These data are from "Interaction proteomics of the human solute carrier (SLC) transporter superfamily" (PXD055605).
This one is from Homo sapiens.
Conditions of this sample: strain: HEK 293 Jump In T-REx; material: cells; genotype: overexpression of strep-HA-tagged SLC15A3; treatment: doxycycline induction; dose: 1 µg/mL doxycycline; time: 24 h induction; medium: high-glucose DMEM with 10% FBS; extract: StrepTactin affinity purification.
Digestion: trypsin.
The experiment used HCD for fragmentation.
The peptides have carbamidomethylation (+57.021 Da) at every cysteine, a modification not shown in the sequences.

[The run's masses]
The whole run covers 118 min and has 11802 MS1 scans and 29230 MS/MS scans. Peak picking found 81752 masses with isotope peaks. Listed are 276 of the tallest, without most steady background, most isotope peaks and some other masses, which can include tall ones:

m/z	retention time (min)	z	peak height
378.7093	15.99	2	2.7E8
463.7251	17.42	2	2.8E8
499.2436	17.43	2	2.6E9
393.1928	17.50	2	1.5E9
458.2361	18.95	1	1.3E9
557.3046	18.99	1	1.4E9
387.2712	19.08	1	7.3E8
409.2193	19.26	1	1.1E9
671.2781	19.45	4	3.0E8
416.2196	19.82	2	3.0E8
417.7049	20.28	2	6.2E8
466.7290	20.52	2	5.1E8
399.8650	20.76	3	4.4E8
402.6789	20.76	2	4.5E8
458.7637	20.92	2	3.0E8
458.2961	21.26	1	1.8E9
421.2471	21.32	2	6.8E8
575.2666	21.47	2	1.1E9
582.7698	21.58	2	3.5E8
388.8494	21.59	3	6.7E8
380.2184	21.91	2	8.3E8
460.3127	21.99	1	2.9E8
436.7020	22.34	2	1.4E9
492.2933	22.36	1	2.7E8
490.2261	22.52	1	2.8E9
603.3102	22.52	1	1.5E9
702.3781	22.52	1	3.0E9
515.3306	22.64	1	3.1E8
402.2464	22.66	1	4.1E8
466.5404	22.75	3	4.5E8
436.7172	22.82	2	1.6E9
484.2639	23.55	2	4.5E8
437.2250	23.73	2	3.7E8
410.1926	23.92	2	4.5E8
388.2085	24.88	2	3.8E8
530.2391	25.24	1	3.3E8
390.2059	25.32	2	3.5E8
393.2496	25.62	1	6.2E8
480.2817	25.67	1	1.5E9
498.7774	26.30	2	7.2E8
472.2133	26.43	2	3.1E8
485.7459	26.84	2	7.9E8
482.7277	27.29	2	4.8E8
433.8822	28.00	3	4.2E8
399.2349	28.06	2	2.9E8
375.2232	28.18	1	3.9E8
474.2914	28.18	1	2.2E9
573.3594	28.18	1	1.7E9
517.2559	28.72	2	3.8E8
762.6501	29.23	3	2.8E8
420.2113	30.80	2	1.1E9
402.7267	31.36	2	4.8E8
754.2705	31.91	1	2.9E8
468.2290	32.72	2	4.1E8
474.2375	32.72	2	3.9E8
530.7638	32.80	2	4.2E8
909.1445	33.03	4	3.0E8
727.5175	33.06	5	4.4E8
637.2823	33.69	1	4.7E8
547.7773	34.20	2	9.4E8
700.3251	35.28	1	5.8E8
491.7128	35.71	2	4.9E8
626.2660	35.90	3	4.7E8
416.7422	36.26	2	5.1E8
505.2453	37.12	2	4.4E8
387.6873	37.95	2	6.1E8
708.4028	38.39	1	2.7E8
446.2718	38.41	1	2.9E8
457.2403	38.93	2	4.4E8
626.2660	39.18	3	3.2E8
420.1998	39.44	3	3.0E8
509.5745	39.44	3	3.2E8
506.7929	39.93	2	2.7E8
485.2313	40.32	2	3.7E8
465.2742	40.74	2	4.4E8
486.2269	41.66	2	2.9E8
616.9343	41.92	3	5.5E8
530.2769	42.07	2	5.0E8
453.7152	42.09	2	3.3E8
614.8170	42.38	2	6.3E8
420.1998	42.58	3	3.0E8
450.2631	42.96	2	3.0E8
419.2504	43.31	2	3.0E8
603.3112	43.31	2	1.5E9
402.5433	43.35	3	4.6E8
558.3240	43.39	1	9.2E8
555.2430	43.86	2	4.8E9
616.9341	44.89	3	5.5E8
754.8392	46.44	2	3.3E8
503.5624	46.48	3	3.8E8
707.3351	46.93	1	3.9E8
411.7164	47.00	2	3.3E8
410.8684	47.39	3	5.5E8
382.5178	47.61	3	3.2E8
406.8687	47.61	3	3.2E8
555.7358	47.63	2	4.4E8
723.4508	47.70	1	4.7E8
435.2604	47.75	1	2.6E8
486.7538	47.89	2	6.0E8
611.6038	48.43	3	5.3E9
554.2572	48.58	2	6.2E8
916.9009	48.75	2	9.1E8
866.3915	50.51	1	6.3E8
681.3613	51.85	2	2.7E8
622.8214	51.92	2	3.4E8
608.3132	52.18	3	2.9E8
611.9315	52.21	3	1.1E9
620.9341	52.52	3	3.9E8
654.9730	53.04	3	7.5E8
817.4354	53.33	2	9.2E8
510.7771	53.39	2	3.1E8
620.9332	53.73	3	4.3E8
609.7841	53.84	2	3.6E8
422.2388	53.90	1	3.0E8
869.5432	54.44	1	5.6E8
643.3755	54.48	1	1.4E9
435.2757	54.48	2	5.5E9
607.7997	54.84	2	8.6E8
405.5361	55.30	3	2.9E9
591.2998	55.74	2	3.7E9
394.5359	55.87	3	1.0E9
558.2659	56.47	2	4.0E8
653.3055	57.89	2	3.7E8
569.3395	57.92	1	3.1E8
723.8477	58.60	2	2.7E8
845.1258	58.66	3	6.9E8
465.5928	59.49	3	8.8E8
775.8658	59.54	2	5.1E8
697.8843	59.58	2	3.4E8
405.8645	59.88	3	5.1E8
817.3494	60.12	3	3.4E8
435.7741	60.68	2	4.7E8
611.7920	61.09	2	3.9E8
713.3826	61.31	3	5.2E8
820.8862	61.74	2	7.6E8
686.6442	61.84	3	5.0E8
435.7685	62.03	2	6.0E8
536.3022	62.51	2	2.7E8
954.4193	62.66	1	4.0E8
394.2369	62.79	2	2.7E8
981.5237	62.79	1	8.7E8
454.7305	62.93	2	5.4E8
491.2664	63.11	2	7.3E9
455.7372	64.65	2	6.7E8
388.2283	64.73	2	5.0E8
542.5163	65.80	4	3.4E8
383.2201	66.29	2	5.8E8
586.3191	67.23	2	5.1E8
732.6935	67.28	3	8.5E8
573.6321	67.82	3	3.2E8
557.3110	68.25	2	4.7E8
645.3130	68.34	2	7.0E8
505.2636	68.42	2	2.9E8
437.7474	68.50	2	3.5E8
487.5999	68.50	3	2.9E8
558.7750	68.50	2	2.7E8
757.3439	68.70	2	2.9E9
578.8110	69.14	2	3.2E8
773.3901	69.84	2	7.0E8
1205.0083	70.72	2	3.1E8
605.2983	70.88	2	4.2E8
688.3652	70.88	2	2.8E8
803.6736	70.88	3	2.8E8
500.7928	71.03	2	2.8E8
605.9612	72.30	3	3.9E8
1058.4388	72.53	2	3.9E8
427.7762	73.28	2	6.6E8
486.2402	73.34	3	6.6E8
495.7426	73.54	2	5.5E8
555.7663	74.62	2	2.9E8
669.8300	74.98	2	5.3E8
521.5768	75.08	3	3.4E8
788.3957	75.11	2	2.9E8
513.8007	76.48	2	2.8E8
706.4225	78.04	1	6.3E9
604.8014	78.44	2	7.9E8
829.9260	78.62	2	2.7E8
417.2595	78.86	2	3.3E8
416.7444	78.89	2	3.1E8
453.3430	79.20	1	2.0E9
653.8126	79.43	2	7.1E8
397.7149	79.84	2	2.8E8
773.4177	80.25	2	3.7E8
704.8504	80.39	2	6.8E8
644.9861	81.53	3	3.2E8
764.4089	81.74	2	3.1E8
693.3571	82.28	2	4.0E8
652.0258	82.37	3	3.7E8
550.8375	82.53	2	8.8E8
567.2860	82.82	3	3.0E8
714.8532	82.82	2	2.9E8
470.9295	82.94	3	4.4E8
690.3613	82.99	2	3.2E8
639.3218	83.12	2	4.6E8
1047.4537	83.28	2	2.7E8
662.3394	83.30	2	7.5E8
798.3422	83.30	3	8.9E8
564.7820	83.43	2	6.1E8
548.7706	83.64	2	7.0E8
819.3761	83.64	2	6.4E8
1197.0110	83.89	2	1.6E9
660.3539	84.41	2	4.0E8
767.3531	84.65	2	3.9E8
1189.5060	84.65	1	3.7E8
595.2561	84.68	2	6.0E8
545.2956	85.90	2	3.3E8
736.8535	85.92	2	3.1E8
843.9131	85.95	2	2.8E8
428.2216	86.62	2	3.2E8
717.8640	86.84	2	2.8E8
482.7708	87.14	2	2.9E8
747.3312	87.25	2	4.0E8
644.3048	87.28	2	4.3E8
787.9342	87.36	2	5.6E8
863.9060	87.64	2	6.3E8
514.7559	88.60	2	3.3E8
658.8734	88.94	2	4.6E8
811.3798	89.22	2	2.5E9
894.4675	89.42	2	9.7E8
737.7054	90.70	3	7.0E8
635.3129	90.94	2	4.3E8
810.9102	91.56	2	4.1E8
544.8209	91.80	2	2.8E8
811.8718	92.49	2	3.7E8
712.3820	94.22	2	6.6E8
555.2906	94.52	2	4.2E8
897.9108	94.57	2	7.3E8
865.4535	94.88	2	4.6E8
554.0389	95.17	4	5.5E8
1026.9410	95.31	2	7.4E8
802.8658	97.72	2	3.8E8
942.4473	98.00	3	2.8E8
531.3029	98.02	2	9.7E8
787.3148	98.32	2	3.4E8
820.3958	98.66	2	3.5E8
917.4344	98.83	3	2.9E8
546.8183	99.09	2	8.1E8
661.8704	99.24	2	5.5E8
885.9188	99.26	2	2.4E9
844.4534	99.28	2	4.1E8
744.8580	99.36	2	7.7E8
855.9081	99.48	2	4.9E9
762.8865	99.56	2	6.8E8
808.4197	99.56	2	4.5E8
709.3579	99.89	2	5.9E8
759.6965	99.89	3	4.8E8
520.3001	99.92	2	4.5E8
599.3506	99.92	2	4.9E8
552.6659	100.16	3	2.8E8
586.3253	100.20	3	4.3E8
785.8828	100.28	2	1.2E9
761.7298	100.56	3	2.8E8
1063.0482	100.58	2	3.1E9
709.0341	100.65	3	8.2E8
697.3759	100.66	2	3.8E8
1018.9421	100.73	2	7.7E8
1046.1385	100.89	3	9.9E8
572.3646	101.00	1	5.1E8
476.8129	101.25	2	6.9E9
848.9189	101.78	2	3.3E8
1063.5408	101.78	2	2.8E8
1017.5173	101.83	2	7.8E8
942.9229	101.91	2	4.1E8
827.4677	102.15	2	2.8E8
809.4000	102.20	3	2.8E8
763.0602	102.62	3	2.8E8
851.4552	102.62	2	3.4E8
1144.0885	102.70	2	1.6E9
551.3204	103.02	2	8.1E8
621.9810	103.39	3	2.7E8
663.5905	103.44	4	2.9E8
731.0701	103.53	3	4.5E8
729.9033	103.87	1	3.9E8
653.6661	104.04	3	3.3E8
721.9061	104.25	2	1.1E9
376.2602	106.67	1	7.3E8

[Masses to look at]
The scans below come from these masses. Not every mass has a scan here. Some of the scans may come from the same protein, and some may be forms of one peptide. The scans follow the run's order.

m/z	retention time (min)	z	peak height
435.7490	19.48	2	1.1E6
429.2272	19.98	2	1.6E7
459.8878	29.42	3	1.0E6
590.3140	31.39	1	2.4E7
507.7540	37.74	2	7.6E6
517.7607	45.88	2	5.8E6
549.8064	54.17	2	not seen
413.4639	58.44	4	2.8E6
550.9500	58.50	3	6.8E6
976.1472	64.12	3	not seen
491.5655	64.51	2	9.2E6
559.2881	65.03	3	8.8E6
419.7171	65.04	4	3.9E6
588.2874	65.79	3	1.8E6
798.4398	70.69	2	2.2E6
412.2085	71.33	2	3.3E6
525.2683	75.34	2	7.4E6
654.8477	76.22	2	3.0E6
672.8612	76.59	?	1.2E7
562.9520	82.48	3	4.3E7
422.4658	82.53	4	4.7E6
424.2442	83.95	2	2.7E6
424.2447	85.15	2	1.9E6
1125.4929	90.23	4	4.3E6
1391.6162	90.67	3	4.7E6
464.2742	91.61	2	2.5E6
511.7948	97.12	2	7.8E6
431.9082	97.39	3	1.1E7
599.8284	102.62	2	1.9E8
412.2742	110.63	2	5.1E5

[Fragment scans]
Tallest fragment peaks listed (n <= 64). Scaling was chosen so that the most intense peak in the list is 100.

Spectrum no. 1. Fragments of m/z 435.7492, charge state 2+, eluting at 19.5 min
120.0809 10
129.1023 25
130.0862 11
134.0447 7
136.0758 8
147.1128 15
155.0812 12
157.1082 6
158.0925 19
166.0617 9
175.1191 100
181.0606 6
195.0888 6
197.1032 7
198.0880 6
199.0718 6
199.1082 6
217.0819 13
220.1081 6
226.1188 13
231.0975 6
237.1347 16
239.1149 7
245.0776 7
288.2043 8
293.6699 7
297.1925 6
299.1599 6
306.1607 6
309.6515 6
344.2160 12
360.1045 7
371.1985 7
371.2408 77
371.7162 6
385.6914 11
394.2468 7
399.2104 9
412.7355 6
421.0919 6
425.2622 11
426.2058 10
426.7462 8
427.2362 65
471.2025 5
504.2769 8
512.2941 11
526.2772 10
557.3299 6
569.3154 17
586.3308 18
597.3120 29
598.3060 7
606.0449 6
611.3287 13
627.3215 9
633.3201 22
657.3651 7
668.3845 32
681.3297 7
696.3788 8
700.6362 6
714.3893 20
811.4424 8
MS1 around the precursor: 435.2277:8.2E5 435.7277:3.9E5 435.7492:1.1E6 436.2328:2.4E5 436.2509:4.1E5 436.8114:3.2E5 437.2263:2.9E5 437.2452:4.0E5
ID: RGAPGSAVR, 0.99
Source protein: Phosphatidylinositol 4-kinase type 2-beta (PI4K2B, Q8TCG2)
Ion assignments: 157.1082 (y1-H2O); 158.0925 (y1-NH3); 175.1191 (y1); 197.1032 (b2-NH3); 226.1188 (internal-GAP); 293.6699 (y6++); 299.1599 (b7++); 426.7462 (parent-H2O++); 427.2362 (parent-NH3++); 526.2772 (b6); 569.3154 (a7); 586.3308 (y6); 597.3120 (b7); 657.3651 (y7); 668.3845 (a8); 696.3788 (b8); 714.3893 (y8)

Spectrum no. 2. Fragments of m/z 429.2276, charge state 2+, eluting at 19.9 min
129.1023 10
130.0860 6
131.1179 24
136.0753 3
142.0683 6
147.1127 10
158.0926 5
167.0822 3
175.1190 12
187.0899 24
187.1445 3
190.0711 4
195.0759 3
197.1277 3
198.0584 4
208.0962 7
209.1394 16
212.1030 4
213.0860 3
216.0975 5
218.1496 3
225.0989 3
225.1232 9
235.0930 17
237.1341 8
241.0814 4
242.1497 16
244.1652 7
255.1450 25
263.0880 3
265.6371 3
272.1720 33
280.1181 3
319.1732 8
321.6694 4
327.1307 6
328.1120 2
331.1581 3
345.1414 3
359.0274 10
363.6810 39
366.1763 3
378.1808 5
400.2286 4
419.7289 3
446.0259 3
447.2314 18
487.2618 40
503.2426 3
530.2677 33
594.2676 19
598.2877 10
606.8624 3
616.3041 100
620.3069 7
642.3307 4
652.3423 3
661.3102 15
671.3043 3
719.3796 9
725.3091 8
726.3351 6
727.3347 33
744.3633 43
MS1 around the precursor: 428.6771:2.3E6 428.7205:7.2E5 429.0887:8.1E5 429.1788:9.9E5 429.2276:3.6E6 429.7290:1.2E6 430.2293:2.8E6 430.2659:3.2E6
ID: IQESQPR, 0.99
Source protein: Serine incorporator 1 (SERINC1, Q9NRX5)
Ion assignments: 158.0926 (y1-NH3); 175.1190 (y1); 216.0975 (internal-SQ); 225.1232 (b2-NH3); 242.1497 (b2); 255.1450 (y2-NH3); 272.1720 (y2); 327.1307 (internal-QES-H2O); 345.1414 (internal-QES); 363.6810 (y6-H2O++); 400.2286 (y3); 487.2618 (y4); 598.2877 (y5-H2O); 616.3041 (y5); 727.3347 (y6-NH3); 744.3633 (y6)

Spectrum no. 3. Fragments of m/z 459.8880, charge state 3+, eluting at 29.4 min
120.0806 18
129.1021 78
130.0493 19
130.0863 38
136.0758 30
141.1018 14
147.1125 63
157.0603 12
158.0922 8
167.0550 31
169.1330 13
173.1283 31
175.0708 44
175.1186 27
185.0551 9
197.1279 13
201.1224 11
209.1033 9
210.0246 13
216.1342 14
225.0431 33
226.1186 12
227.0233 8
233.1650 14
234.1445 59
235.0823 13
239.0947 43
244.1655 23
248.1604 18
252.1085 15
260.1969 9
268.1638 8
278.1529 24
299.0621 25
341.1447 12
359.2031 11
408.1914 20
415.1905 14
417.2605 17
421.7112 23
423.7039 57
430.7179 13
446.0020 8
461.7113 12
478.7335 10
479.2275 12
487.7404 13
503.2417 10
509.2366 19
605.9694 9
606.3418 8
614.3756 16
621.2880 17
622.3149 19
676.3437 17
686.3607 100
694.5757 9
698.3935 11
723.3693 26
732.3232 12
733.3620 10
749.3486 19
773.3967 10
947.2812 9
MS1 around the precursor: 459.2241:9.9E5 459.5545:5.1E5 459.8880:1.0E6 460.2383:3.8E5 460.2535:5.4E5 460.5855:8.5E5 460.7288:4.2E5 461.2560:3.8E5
ID: DSTVNHTLTCTK isolated at M+1, 0.99
Source protein: Isoform 2 of Galectin-8 (LGALS8, O00214-2)
Ion assignments: 129.1021 (y1-H2O); 130.0863 (y1-NH3); 147.1125 (y1); 175.0708 (a2); 185.0551 (b2-H2O); 248.1604 (y2); 408.1914 (y3); 421.7112 (y7-H2O++); 430.7179 (y7++); 478.7335 (y8-H2O++); 479.2275 (y8-NH3++); 487.7404 (y8++); 509.2366 (y4); 622.3149 (y5); 723.3693 (y6)

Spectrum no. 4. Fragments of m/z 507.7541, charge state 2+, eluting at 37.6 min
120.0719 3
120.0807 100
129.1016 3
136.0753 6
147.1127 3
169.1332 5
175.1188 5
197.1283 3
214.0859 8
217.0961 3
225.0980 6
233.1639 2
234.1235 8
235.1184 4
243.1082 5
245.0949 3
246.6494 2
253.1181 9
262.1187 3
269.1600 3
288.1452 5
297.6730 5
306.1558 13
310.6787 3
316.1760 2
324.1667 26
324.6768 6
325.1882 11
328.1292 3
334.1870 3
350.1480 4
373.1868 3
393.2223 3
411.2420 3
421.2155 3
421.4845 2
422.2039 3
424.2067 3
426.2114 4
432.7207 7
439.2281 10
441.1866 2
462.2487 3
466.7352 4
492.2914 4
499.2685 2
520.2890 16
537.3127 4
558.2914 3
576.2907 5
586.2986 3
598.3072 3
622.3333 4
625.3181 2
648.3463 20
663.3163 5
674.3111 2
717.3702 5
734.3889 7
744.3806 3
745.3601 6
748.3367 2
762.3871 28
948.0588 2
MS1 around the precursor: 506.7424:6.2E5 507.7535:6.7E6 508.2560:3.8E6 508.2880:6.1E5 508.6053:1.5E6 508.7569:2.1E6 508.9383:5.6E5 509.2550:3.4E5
ID: VSHPVQNFS, 0.95
Source protein: Type 1 phosphatidylinositol 4,5-bisphosphate 4-phosphatase (PIP4P1, Q86T03)
Ion assignments: 120.0807 (imm. F); 169.1332 (internal-PV-CO); 197.1283 (internal-PV); 225.0980 (internal-SH); 234.1235 (internal-NF-CO); 235.1184 (internal-HP); 243.1082 (internal-QN); 253.1181 (y2); 262.1187 (internal-NF); 306.1558 (b3-H2O); 324.1667 (b3); 324.6768 (b6++); 325.1882 (internal-PVQ); 334.1870 (internal-HPV); 373.1868 (b7-NH3++); 393.2223 (a4); 421.2155 (b4); 439.2281 (internal-PVQN); 462.2487 (internal-HPVQ); 492.2914 (a5); 520.2890 (b5); 586.2986 (internal-PVQNF); 648.3463 (b6); 674.3111 (y6-NH3); 734.3889 (a7); 744.3806 (b7-H2O); 745.3601 (b7-NH3); 762.3871 (b7)

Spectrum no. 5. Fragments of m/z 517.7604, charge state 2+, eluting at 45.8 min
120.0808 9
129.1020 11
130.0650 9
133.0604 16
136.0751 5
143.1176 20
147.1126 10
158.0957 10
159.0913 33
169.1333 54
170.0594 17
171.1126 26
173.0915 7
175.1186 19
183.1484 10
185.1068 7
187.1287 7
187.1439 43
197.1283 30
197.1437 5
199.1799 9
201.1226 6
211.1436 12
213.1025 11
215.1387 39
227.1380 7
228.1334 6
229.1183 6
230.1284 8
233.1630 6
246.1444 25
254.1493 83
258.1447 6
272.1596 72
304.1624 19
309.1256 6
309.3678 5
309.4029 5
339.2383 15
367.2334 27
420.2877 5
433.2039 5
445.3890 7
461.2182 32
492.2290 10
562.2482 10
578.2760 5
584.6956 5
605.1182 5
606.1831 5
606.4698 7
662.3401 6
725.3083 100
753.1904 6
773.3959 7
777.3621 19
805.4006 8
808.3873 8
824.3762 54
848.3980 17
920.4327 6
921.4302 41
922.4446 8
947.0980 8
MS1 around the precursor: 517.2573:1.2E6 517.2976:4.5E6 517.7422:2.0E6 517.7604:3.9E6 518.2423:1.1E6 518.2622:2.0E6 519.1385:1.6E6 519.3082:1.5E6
ID: IPVYEEER, 0.99
Source protein: Metal transporter CNNM3 (CNNM3, Q8NE01)
Ion assignments: 136.0751 (imm. Y); 175.1186 (y1); 183.1484 (a2); 211.1436 (b2); 304.1624 (y2); 433.2039 (y3); 461.2182 (y7++); 562.2482 (y4); 725.3083 (y5); 824.3762 (y6); 921.4302 (y7)

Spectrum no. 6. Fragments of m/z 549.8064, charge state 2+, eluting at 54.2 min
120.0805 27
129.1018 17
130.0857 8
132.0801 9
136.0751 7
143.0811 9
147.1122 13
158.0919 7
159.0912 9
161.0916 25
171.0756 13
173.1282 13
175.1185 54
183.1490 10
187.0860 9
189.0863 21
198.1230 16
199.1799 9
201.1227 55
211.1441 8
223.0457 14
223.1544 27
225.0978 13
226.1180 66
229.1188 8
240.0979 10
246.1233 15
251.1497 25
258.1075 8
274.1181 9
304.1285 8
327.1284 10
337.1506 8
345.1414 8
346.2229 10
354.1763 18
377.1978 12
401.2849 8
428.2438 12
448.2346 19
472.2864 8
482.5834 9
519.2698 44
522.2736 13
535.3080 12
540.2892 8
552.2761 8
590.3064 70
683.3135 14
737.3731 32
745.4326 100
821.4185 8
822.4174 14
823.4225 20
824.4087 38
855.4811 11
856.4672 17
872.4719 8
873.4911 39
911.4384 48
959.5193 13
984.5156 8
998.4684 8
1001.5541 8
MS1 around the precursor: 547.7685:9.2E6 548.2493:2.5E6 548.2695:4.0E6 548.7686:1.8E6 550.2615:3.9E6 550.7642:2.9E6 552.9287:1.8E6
ID: PQQPIFVNR, 0.99
Source protein: Polypeptide N-acetylgalactosaminyltransferase 11 (GALNT11, Q8NCW6)
Ion assignments: 120.0805 (imm. F); 158.0919 (y1-NH3); 175.1185 (y1); 198.1230 (a2); 226.1180 (b2); 337.1506 (b3-NH3); 354.1763 (b3); 745.4326 (y6); 856.4672 (y7-NH3); 873.4911 (y7); 984.5156 (y8-NH3); 1001.5541 (y8)

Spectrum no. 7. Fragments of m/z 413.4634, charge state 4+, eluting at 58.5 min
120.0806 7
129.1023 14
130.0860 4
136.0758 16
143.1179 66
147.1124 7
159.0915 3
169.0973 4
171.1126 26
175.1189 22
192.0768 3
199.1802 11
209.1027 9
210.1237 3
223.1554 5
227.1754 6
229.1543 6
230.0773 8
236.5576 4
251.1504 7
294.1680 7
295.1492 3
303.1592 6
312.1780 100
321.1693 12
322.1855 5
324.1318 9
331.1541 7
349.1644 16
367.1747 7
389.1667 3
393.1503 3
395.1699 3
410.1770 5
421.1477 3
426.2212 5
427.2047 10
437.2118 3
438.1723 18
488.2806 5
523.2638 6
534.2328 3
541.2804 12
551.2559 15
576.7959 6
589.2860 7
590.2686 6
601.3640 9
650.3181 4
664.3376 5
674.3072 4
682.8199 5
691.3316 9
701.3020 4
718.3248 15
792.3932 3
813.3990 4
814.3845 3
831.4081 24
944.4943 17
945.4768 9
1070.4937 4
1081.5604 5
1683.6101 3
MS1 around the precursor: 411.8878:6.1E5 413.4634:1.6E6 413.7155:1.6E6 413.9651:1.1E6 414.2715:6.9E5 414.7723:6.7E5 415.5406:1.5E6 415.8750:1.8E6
ID: VAVNDAHLLQYN[+0.9840]HR, 0.98
Source protein: Galectin-3 (LGALS3, P17931)
Ion assignments: 136.0758 (imm. Y); 143.1179 (a2); 171.1126 (b2); 175.1189 (y1); 199.1802 (internal-LL-CO); 209.1027 (internal-AH); 223.1554 (internal-HL-CO); 227.1754 (internal-LL); 230.0773 (internal-ND); 251.1504 (internal-HL); 294.1680 (y2-H2O); 295.1492 (y2-NH3); 312.1780 (y2); 322.1855 (internal-AHL); 324.1318 (internal-DAH); 410.1770 (y3-NH3); 427.2047 (y3); 437.2118 (internal-DAHL); 438.1723 (internal-NDAH); 541.2804 (y8++); 576.7959 (y9++); 590.2686 (y4); 682.8199 (y11-NH3++); 691.3316 (y11++); 701.3020 (y5-NH3); 718.3248 (y5); 814.3845 (y6-NH3); 831.4081 (y6); 944.4943 (y7); 1081.5604 (y8)

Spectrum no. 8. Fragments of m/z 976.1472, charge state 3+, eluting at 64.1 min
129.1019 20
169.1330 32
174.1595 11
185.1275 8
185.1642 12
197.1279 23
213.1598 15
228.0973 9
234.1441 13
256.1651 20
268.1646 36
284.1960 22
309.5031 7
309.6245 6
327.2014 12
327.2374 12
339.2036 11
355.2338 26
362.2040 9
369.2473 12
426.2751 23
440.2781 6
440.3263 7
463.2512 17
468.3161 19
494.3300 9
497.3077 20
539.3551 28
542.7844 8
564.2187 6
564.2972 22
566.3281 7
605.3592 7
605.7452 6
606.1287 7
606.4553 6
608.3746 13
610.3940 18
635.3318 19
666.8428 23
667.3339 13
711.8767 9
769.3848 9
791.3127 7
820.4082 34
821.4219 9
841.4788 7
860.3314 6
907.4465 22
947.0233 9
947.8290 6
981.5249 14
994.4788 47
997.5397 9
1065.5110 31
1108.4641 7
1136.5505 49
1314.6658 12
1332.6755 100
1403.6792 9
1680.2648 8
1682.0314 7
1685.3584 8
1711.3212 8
ID: none found
Seems to contain ions of: VLAALAASSGSSSASSSSAPVAASSGQATTQSK (3+, m/z 975.48): 213.1598 (b2); 234.1441 (y2); 284.1960 (b3); 355.2338 (b4); 362.2040 (y3); 463.2512 (y4); 468.3161 (b5); 539.3551 (b6); 564.2972 (y5); 610.3940 (b7); 635.3318 (y6); 841.4788 (b10); 907.4465 (y9); 994.4788 (y10); 1065.5110 (y11); 1136.5505 (y12); 1332.6755 (y14)

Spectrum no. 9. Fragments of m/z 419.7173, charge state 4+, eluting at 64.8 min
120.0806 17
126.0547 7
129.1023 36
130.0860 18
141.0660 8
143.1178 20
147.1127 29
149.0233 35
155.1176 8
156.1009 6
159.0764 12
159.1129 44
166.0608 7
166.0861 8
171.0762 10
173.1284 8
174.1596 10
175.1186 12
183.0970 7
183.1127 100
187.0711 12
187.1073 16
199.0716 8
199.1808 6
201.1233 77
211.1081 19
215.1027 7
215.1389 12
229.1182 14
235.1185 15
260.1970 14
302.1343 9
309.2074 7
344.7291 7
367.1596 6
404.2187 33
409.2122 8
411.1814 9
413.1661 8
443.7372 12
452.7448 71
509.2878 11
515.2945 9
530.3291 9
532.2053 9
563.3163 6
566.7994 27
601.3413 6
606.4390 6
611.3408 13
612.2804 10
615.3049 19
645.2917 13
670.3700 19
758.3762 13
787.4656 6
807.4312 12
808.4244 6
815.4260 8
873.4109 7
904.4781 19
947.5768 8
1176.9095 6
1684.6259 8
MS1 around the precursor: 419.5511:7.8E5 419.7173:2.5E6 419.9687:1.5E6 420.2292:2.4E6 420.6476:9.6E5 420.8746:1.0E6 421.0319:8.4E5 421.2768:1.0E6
ID: EVESVDLPHCHLIK, 0.99
Source protein: Serum paraoxonase/arylesterase 2 (PON2, Q15165)
Ion assignments: 129.1023 (y1-H2O); 130.0860 (y1-NH3); 147.1127 (y1); 201.1233 (a2); 211.1081 (b2-H2O); 229.1182 (b2); 260.1970 (y2); 302.1343 (internal-SVD); 404.2187 (y6++); 411.1814 (internal-CHL); 452.7448 (y7++); 509.2878 (y8++); 532.2053 (internal-PHCH); 566.7994 (y9++); 645.2917 (internal-PHCHL); 670.3700 (y5); 758.3762 (internal-PHCHLI); 807.4312 (y6); 904.4781 (y7)

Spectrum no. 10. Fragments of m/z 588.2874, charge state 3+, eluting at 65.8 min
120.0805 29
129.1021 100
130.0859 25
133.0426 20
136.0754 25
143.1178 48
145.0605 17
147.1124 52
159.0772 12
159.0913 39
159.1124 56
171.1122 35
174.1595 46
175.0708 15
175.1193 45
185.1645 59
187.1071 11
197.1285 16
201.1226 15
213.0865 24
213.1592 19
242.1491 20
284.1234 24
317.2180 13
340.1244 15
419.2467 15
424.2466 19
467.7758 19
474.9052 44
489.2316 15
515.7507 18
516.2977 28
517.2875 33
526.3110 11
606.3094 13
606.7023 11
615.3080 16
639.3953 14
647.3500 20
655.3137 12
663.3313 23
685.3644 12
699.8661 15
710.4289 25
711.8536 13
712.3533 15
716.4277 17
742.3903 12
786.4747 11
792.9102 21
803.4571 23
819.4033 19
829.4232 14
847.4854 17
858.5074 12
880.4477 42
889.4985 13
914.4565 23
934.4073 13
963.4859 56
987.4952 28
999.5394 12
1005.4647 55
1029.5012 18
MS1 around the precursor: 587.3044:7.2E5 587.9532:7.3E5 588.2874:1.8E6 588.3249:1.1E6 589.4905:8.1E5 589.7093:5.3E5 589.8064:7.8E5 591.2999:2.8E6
ID: unknown

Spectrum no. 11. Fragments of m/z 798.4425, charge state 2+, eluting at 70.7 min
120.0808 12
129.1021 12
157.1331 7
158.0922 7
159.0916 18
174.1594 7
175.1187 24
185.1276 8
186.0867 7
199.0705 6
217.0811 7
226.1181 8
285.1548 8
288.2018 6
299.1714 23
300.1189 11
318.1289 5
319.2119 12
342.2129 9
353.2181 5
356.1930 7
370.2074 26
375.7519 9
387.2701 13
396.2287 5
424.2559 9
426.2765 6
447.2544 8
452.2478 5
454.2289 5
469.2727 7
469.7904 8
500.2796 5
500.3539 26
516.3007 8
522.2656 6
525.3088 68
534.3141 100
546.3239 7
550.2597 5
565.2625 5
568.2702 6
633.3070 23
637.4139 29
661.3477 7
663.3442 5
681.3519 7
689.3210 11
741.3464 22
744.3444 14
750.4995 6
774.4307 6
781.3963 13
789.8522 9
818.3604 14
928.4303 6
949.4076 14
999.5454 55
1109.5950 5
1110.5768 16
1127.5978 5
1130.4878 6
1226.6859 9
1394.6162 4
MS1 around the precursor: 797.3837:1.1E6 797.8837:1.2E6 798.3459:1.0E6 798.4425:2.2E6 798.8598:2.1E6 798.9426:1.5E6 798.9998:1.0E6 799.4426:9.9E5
ID: ALNAVQPQLDVQATK, 0.99
Source protein: Lipoyl amidotransferase LIPT1, mitochondrial (LIPT1, Q9Y234)
Ion assignments: 129.1021 (y1-H2O); 157.1331 (a2); 185.1276 (b2); 285.1548 (internal-NAV); 299.1714 (b3); 342.2129 (a4); 370.2074 (b4); 447.2544 (y4); 452.2478 (b5-NH3); 454.2289 (internal-PQLD); 469.2727 (b5); 500.2796 (y9++); 546.3239 (y5); 661.3477 (y6); 681.3519 (internal-PQLDVQ); 774.4307 (y7); 999.5454 (y9); 1109.5950 (y10-H2O); 1110.5768 (y10-NH3); 1127.5978 (y10); 1226.6859 (y11)

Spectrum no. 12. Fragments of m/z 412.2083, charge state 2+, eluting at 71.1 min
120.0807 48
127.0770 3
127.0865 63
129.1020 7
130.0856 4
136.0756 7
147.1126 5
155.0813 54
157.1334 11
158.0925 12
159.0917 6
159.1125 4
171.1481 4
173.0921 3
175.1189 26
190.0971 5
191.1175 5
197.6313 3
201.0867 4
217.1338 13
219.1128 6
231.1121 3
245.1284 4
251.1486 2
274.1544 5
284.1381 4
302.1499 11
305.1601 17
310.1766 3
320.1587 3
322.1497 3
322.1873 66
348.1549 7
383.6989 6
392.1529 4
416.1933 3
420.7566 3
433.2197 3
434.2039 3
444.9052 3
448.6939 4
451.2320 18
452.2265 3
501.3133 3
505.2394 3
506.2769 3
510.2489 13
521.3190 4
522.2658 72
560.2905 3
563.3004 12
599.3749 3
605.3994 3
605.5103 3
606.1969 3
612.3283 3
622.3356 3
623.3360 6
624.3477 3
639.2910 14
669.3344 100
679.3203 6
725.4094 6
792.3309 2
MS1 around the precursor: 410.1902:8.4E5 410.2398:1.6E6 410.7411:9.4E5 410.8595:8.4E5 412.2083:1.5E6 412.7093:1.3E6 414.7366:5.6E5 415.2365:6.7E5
ID: GPFAEFR, 0.99
Source protein: Dol-P-Glc:Glc(2)Man(9)GlcNAc(2)-PP-Dol alpha-1,2-glucosyltransferase (ALG10, Q5BKT4) (or a close relative)
Ion assignments: 120.0807 (imm. F); 127.0865 (a2); 155.0813 (b2); 158.0925 (y1-NH3); 173.0921 (internal-AE-CO); 175.1189 (y1); 191.1175 (internal-FA-CO); 201.0867 (internal-AE); 217.1338 (internal-PF-CO); 219.1128 (internal-FA); 245.1284 (internal-PF); 274.1544 (a3); 284.1381 (b3-H2O); 302.1499 (b3); 305.1601 (y2-NH3); 322.1873 (y2); 348.1549 (internal-FAE); 383.6989 (y6++); 433.2197 (y3-H2O); 434.2039 (y3-NH3); 451.2320 (y3); 505.2394 (y4-NH3); 522.2658 (y4); 669.3344 (y5)

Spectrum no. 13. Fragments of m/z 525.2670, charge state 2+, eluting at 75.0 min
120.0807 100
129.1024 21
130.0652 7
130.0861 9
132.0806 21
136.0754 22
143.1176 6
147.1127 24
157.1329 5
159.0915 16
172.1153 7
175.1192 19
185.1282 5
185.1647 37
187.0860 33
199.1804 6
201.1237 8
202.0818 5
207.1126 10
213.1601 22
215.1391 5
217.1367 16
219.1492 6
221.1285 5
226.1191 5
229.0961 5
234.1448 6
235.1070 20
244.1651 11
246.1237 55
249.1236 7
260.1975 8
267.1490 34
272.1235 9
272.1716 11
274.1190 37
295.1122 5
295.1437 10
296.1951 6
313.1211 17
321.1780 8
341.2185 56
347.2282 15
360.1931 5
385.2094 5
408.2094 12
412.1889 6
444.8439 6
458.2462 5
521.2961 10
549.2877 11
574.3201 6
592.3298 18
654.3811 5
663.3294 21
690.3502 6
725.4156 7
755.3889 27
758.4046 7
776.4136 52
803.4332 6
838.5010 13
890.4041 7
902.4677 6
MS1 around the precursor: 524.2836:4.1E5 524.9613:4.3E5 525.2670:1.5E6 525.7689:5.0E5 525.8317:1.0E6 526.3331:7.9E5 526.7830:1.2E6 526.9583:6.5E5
ID: FFYAISSSK, 0.99
Source protein: Golgi pH regulator A (GPR89A, B7ZAQ6)
Ion assignments: 120.0807 (imm. F); 129.1024 (y1-H2O); 130.0861 (y1-NH3); 136.0754 (imm. Y); 147.1127 (y1); 234.1448 (y2); 267.1490 (a2); 295.1437 (b2); 321.1780 (y3); 408.2094 (y4); 521.2961 (y5); 574.3201 (y6-H2O); 592.3298 (y6); 755.3889 (y7); 902.4677 (y8)
Likely interfering peptide: VIIAEALPPK (2+, m/z 525.83): 213.1601 (b2); 244.1651 (y2); 341.2185 (y3); 654.3811 (y6); 725.4156 (y7); 838.5010 (y8)

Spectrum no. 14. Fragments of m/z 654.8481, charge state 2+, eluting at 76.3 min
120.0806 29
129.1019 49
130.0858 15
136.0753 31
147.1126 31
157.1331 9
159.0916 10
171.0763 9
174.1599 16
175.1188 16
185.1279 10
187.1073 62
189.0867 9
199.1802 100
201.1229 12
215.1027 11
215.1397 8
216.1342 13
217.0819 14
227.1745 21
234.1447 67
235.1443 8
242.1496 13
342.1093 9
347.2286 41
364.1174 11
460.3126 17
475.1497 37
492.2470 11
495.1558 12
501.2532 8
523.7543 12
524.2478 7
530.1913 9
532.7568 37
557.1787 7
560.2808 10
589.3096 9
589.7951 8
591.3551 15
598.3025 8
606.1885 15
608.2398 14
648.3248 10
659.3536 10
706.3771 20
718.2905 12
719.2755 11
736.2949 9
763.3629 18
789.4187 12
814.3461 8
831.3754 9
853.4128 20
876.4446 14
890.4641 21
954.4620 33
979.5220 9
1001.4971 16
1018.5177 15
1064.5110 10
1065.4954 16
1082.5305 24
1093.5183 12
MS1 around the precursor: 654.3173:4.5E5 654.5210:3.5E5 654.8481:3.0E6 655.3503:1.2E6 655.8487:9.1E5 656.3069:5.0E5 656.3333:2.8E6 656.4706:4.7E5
ID: LLQTM[+15.9949]DMIISK, 0.99
Source protein: Golgi pH regulator A (GPR89A, B7ZAQ6)
Ion assignments: 129.1019 (y1-H2O); 130.0858 (y1-NH3); 147.1126 (y1); 199.1802 (a2); 201.1229 (internal-IS); 216.1342 (y2-H2O); 227.1745 (b2); 234.1447 (y2); 242.1496 (internal-LQ); 347.2286 (y3); 364.1174 (internal-TM[+15.9949]D); 460.3126 (y4); 495.1558 (internal-TM[+15.9949]DM); 532.7568 (y9-H2O++); 589.7951 (y10-NH3++); 591.3551 (y5); 598.3025 (y10++); 706.3771 (y6); 789.4187 (y7-CH4SO); 831.3754 (b7-H2O); 853.4128 (y7); 890.4641 (y8-CH4SO); 954.4620 (y8); 1018.5177 (y9-CH4SO); 1064.5110 (y9-H2O); 1065.4954 (y9-NH3); 1082.5305 (y9)

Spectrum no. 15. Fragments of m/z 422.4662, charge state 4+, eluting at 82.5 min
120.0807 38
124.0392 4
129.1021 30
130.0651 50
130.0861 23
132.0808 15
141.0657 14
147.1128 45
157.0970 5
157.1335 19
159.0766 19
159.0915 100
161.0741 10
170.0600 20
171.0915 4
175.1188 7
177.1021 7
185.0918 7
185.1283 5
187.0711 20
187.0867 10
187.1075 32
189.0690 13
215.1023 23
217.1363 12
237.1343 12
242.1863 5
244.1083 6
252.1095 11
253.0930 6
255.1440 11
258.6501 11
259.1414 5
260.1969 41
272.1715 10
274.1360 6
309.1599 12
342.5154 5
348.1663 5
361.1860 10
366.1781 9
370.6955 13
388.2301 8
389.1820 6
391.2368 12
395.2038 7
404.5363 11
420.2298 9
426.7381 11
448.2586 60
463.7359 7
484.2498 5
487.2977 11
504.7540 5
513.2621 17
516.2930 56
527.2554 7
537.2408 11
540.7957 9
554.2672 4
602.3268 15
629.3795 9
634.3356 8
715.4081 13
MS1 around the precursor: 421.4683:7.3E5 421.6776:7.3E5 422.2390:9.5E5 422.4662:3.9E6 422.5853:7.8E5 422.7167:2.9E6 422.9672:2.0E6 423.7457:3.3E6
ID: GEVHNKPSGFWGMIK, 0.99
Source protein: Golgi pH regulator A (GPR89A, B7ZAQ6)
Ion assignments: 120.0807 (imm. F); 129.1021 (y1-H2O); 130.0861 (y1-NH3); 147.1128 (y1); 159.0766 (a2); 159.0915 (imm. W); 187.0711 (b2); 242.1863 (y2-H2O); 260.1969 (y2); 309.1599 (y5-NH3++); 348.1663 (internal-EVH-H2O); 366.1781 (internal-EVH); 389.1820 (internal-PSGF); 391.2368 (y3); 448.2586 (y4); 527.2554 (b10++); 537.2408 (b5); 634.3356 (y5)

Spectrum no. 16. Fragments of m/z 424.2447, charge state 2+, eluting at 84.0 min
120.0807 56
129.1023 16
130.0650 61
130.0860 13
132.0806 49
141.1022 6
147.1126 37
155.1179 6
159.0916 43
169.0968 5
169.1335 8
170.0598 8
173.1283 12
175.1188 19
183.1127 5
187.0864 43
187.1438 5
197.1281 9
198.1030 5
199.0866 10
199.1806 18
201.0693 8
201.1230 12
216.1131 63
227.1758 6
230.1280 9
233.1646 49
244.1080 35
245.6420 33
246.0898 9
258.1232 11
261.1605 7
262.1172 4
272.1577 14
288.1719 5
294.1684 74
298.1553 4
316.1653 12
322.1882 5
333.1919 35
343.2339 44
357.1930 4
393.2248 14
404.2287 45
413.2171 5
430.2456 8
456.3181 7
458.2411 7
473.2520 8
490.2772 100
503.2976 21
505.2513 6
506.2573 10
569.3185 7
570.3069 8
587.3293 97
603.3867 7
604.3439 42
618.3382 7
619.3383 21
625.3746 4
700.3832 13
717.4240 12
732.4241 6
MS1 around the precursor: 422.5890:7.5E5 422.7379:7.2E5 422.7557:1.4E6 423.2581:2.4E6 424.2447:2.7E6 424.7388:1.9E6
ID: LFPPAFR, 0.98
Source protein: Membralin (TMEM259, Q4ZIN3)
Ion assignments: 120.0807 (imm. F); 175.1188 (y1); 233.1646 (a2); 245.6420 (y4++); 261.1605 (b2); 294.1684 (y5++); 316.1653 (internal-PAF); 322.1882 (y2); 393.2248 (y3); 413.2171 (internal-FPPA); 473.2520 (y4-NH3); 490.2772 (y4); 570.3069 (y5-NH3); 587.3293 (y5)

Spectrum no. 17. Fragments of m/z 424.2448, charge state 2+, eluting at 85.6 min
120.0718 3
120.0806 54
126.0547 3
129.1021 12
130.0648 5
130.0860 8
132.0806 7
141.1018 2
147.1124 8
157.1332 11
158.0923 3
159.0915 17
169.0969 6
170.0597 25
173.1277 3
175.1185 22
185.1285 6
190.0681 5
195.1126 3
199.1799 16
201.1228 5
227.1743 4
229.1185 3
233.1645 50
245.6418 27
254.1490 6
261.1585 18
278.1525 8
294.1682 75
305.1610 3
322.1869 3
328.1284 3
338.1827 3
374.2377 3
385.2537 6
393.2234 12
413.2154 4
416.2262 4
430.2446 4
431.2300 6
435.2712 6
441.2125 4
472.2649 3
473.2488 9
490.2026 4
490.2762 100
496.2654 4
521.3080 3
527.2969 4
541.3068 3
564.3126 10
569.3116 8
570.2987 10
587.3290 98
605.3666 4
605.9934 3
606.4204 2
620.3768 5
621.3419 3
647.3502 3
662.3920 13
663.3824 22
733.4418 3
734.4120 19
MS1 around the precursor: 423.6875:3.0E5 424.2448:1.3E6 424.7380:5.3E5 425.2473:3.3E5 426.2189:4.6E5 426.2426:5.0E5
Same precursor as scan 16, but 2 min later. Shared peaks include scan 16's b2, y1, y2, y3, y4, y4++, y5 and y5++.
ID: LFPPAFR, 0.99
Source protein: Membralin (TMEM259, Q4ZIN3)
Ion assignments: 120.0806 (imm. F); 141.1018 (internal-PA-CO); 158.0923 (y1-NH3); 169.0969 (internal-PA); 175.1185 (y1); 195.1126 (internal-PP); 233.1645 (a2); 245.6418 (y4++); 261.1585 (b2); 294.1682 (y5++); 305.1610 (y2-NH3); 322.1869 (y2); 393.2234 (y3); 413.2154 (internal-FPPA); 472.2649 (y4-H2O); 473.2488 (y4-NH3); 490.2762 (y4); 570.2987 (y5-NH3); 587.3290 (y5)

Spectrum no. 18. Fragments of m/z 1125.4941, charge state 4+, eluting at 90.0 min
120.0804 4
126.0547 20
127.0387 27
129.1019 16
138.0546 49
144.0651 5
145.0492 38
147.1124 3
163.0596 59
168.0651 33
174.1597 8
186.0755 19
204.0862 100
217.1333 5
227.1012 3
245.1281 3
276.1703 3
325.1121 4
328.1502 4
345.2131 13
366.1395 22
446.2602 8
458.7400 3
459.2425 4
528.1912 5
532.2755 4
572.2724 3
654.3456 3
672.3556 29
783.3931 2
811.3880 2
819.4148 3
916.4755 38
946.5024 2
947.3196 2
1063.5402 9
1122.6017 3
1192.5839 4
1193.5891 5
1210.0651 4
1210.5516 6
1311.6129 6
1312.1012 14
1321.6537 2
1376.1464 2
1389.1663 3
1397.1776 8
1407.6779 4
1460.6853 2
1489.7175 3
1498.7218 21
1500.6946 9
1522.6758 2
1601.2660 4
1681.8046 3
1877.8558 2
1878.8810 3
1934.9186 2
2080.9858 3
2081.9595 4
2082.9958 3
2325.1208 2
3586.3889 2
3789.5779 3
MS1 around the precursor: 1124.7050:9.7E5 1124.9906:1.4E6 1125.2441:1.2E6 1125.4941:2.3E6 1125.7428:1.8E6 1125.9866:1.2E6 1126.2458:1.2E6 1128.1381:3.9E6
ID: VFKPPSSTEALNDSQEFPFPETPTK with an N-glycan of about 1705 Da, composition not settled, taking the precursor as the M+1 isotope peak, 0.90
Source protein: Membralin (TMEM259, Q4ZIN3)
Ion assignments: 120.0804 (imm. F); 129.1019 (y1-H2O); 138.0546 (HexNAc fragment oxonium); 144.0651 (HexNAc fragment oxonium); 147.1124 (y1); 168.0651 (HexNAc-2H2O oxonium); 186.0755 (HexNAc-H2O oxonium); 204.0862 (HexNAc oxonium); 217.1333 (internal-FP-CO); 227.1012 (internal-PE); 245.1281 (internal-FP); 276.1703 (b5-H2O++); 328.1502 (internal-PET); 345.2131 (y3); 366.1395 (HexHexNAc oxonium); 446.2602 (y4); 458.7400 (y8++); 528.1912 (Hex2HexNAc oxonium); 532.2755 (y9++); 572.2724 (internal-PFPET); 654.3456 (y6-H2O); 672.3556 (y6); 819.4148 (y7); 916.4755 (y8); 1063.5402 (y9); 1192.5839 (y10); 1193.5891 (y10 isotope); 1210.0651 (y22++); 1397.1776 (Y0++); 1407.6779 (y12); 1498.7218 (Y1++)

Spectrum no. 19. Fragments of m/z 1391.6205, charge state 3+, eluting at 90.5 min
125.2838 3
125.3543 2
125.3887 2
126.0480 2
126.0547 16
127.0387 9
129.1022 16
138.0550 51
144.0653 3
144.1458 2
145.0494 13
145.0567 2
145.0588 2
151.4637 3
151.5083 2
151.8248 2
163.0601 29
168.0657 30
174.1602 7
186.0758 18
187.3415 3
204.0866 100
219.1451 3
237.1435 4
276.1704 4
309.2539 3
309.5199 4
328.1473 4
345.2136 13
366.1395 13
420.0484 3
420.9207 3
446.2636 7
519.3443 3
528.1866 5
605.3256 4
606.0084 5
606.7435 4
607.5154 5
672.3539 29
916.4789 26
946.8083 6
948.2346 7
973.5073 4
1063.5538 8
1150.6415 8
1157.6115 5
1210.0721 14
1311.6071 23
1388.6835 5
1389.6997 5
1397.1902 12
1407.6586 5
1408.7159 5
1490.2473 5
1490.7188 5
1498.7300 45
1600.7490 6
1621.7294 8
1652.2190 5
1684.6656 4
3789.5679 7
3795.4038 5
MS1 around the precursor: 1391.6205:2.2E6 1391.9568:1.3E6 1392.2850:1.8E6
ID: VFKPPSSTEALN[+1378.4757]DSQEFPFPETPTK isolated at M+1, 0.90
Source protein: Membralin (TMEM259, Q4ZIN3)
Ion assignments: 129.1022 (y1-H2O); 138.0550 (HexNAc fragment oxonium); 144.0653 (HexNAc fragment oxonium); 168.0657 (HexNAc-2H2O oxonium); 186.0758 (HexNAc-H2O oxonium); 204.0866 (HexNAc oxonium); 219.1451 (a2); 276.1704 (b5-H2O++); 345.2136 (y3); 366.1395 (HexHexNAc oxonium); 446.2636 (y4); 528.1866 (Hex2HexNAc oxonium); 672.3539 (y6); 916.4789 (y8); 973.5073 (b9); 1063.5538 (y9); 1157.6115 (b11); 1210.0721 (y22++); 1397.1902 (Y0++); 1407.6586 (y12); 1498.7300 (Y1++)

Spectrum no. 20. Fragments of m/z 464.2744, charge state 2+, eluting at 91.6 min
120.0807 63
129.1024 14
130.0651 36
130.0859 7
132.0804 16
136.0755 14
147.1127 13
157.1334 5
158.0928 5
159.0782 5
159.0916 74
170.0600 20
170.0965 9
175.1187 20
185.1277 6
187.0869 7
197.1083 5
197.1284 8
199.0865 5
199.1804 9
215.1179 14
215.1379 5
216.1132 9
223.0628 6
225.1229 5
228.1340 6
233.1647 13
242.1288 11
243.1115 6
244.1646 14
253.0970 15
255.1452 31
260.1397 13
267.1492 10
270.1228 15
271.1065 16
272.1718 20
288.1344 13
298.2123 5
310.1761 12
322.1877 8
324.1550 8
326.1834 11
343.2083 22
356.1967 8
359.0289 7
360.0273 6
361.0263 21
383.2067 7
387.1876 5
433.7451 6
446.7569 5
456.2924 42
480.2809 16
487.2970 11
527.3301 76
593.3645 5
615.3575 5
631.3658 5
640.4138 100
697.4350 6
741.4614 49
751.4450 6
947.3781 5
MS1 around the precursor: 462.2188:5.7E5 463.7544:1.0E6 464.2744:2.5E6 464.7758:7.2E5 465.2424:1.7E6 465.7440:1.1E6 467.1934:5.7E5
ID: WTLALAPR, 0.99
Source protein: Metal transporter CNNM3 (CNNM3, Q8NE01)
Ion assignments: 157.1334 (internal-LA-CO); 158.0928 (y1-NH3); 159.0916 (imm. W); 175.1187 (y1); 185.1277 (internal-LA); 197.1284 (internal-TL-H2O); 215.1379 (internal-TL); 255.1452 (y2-NH3); 260.1397 (a2); 270.1228 (b2-H2O); 272.1718 (y2); 288.1344 (b2); 298.2123 (internal-LAL); 326.1834 (y3-NH3); 343.2083 (y3); 383.2067 (b3-H2O); 456.2924 (y4); 527.3301 (y5); 640.4138 (y6); 741.4614 (y7)

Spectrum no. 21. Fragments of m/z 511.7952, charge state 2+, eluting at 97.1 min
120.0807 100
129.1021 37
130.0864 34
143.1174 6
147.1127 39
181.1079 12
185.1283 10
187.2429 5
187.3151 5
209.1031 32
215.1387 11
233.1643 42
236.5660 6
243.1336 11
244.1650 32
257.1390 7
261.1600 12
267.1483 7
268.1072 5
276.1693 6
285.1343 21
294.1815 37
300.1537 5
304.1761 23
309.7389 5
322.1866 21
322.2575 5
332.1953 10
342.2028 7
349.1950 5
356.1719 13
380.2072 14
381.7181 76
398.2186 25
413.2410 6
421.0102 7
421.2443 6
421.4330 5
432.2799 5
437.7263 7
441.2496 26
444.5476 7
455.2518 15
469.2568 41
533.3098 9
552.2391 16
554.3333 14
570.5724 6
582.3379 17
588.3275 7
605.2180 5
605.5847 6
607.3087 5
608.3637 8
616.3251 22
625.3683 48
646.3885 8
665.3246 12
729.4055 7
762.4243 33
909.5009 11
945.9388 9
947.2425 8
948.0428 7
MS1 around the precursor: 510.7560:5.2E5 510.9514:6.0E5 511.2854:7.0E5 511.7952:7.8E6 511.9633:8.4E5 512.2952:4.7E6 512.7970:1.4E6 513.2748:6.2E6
ID: LFHALFFK, 0.99
Source protein: Membralin (TMEM259, Q4ZIN3)
Ion assignments: 120.0807 (imm. F); 129.1021 (y1-H2O); 130.0864 (y1-NH3); 147.1127 (y1); 181.1079 (internal-HA-CO); 185.1283 (internal-AL); 209.1031 (internal-HA); 233.1643 (a2); 257.1390 (internal-FH-CO); 261.1600 (b2); 276.1693 (y2-H2O); 285.1343 (internal-FH); 294.1815 (y2); 322.1866 (internal-HAL); 332.1953 (internal-ALF); 356.1719 (internal-FHA); 380.2072 (b3-H2O); 381.7181 (y6++); 398.2186 (b3); 441.2496 (y3); 455.2518 (y7++); 469.2568 (b4); 554.3333 (y4); 582.3379 (b5); 625.3683 (y5); 729.4055 (b6); 762.4243 (y6); 909.5009 (y7)

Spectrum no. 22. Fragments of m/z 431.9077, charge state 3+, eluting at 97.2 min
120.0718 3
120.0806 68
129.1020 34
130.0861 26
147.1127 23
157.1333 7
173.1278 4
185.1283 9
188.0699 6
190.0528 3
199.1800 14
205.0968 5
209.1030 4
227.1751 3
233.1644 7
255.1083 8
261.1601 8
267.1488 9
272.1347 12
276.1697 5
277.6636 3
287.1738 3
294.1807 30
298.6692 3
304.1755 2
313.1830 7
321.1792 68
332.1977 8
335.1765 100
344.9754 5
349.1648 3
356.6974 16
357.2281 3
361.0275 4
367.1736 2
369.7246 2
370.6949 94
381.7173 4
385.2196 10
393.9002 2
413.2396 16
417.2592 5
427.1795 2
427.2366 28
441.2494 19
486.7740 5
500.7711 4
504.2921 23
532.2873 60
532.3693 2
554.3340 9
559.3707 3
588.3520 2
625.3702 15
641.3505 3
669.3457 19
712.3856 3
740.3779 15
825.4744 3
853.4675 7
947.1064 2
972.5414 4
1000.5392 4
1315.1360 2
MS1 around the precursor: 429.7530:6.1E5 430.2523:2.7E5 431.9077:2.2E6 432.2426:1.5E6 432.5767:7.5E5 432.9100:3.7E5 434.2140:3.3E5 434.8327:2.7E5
Relative to scan 21, this peptide measures about 271.13 Da heavier. The peaks in common include scan 21's y1, y2, y3, y4, y5 and y6++. Moved by the same mass: scan 21's b2 to 532.2873 (b4 here), b3 to 669.3457 (b5 here), b4 to 740.3779 (b6 here), b5 to 853.4675 (b7 here), b6 to 1000.5392 (b8 here).
ID: DRLFHALFFK, 0.99
Source protein: Membralin (TMEM259, Q4ZIN3)
Ion assignments: 120.0806 (imm. F); 129.1020 (y1-H2O); 130.0861 (y1-NH3); 147.1127 (y1); 157.1333 (internal-AL-CO); 185.1283 (internal-AL); 209.1030 (internal-HA); 233.1644 (internal-LF-CO); 255.1083 (b2-NH3); 261.1601 (internal-LF); 272.1347 (b2); 276.1697 (y2-H2O); 294.1807 (y2); 332.1977 (internal-ALF); 335.1765 (b5++); 357.2281 (a3); 370.6949 (b6++); 381.7173 (y6++); 385.2196 (b3); 417.2592 (internal-RLF); 427.2366 (b7++); 441.2494 (y3); 500.7711 (b8++); 504.2921 (a4); 532.2873 (b4); 554.3340 (y4); 625.3702 (y5); 641.3505 (a5); 669.3457 (b5); 712.3856 (a6); 740.3779 (b6); 825.4744 (a7); 853.4675 (b7); 972.5414 (a8); 1000.5392 (b8)

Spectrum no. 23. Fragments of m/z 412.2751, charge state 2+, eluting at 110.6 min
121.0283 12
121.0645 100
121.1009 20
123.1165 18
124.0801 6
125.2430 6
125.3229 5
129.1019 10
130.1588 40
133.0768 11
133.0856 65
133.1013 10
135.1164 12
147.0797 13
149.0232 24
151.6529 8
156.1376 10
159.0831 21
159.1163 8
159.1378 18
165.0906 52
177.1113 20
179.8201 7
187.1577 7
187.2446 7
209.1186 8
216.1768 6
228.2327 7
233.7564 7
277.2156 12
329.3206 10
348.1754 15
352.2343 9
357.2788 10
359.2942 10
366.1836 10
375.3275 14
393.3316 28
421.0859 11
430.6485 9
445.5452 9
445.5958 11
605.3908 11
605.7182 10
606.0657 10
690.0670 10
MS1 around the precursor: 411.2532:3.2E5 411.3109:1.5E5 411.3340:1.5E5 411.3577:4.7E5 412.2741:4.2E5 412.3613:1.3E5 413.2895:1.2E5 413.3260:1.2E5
ID: none found

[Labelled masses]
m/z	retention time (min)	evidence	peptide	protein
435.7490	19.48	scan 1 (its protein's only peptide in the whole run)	RGAPGSAVR	PI4K2B (rests on one peptide)
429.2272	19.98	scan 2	IQESQPR	SERINC1
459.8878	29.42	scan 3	DSTVNHTLTCTK isolated at M+1	LGALS8
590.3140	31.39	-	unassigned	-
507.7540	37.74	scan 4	VSHPVQNFS	PIP4P1
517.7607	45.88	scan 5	IPVYEEER	CNNM3
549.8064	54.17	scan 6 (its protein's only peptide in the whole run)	PQQPIFVNR	GALNT11 (rests on one peptide)
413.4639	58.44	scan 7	VAVNDAHLLQYN[+0.9840]HR	LGALS3
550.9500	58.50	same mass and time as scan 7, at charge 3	VAVNDAHLLQYN[+0.9840]HR	LGALS3
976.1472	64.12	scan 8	unassigned	-
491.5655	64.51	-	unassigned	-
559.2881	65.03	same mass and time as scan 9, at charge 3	EVESVDLPHCHLIK	PON2
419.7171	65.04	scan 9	EVESVDLPHCHLIK	PON2
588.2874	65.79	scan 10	unassigned	-
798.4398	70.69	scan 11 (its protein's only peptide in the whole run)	ALNAVQPQLDVQATK	LIPT1 (rests on one peptide)
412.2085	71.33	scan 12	GPFAEFR	ALG10 (or a close relative)
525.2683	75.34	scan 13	FFYAISSSK	GPR89A
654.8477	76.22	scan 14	LLQTM[+15.9949]DMIISK	GPR89A
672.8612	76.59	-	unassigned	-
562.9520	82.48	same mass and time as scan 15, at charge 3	GEVHNKPSGFWGMIK	GPR89A
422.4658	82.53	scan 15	GEVHNKPSGFWGMIK	GPR89A
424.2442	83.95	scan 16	LFPPAFR	TMEM259
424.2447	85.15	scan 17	LFPPAFR	TMEM259
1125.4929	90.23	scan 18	VFKPPSSTEALNDSQEFPFPETPTK carrying about 1705 Da of N-glycan of unsettled composition, taking the precursor as the M+1 isotope peak	TMEM259
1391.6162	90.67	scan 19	VFKPPSSTEALN[+1378.4757]DSQEFPFPETPTK isolated at M+1	TMEM259
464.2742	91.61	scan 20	WTLALAPR	CNNM3
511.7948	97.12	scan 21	LFHALFFK	TMEM259
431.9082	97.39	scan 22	DRLFHALFFK	TMEM259
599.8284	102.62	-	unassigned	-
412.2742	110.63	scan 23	unassigned	-

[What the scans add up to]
- Scans 5 and 20: 2 peptides of Metal transporter CNNM3 (CNNM3, Q8NE01). These scans cover residues 247-254 and 349-356 of its 707 residues.
- Scans 13, 14 and 15: 3 peptides of Golgi pH regulator A (GPR89A, B7ZAQ6). These scans cover residues 193-203, 218-232 and 366-374 of its 455 residues.
- Scans 16, 17, 18, 19, 21 and 22: 4 peptides of Membralin (TMEM259, Q4ZIN3). These scans cover residues 42-51, 59-65 and 178-202 of its 620 residues.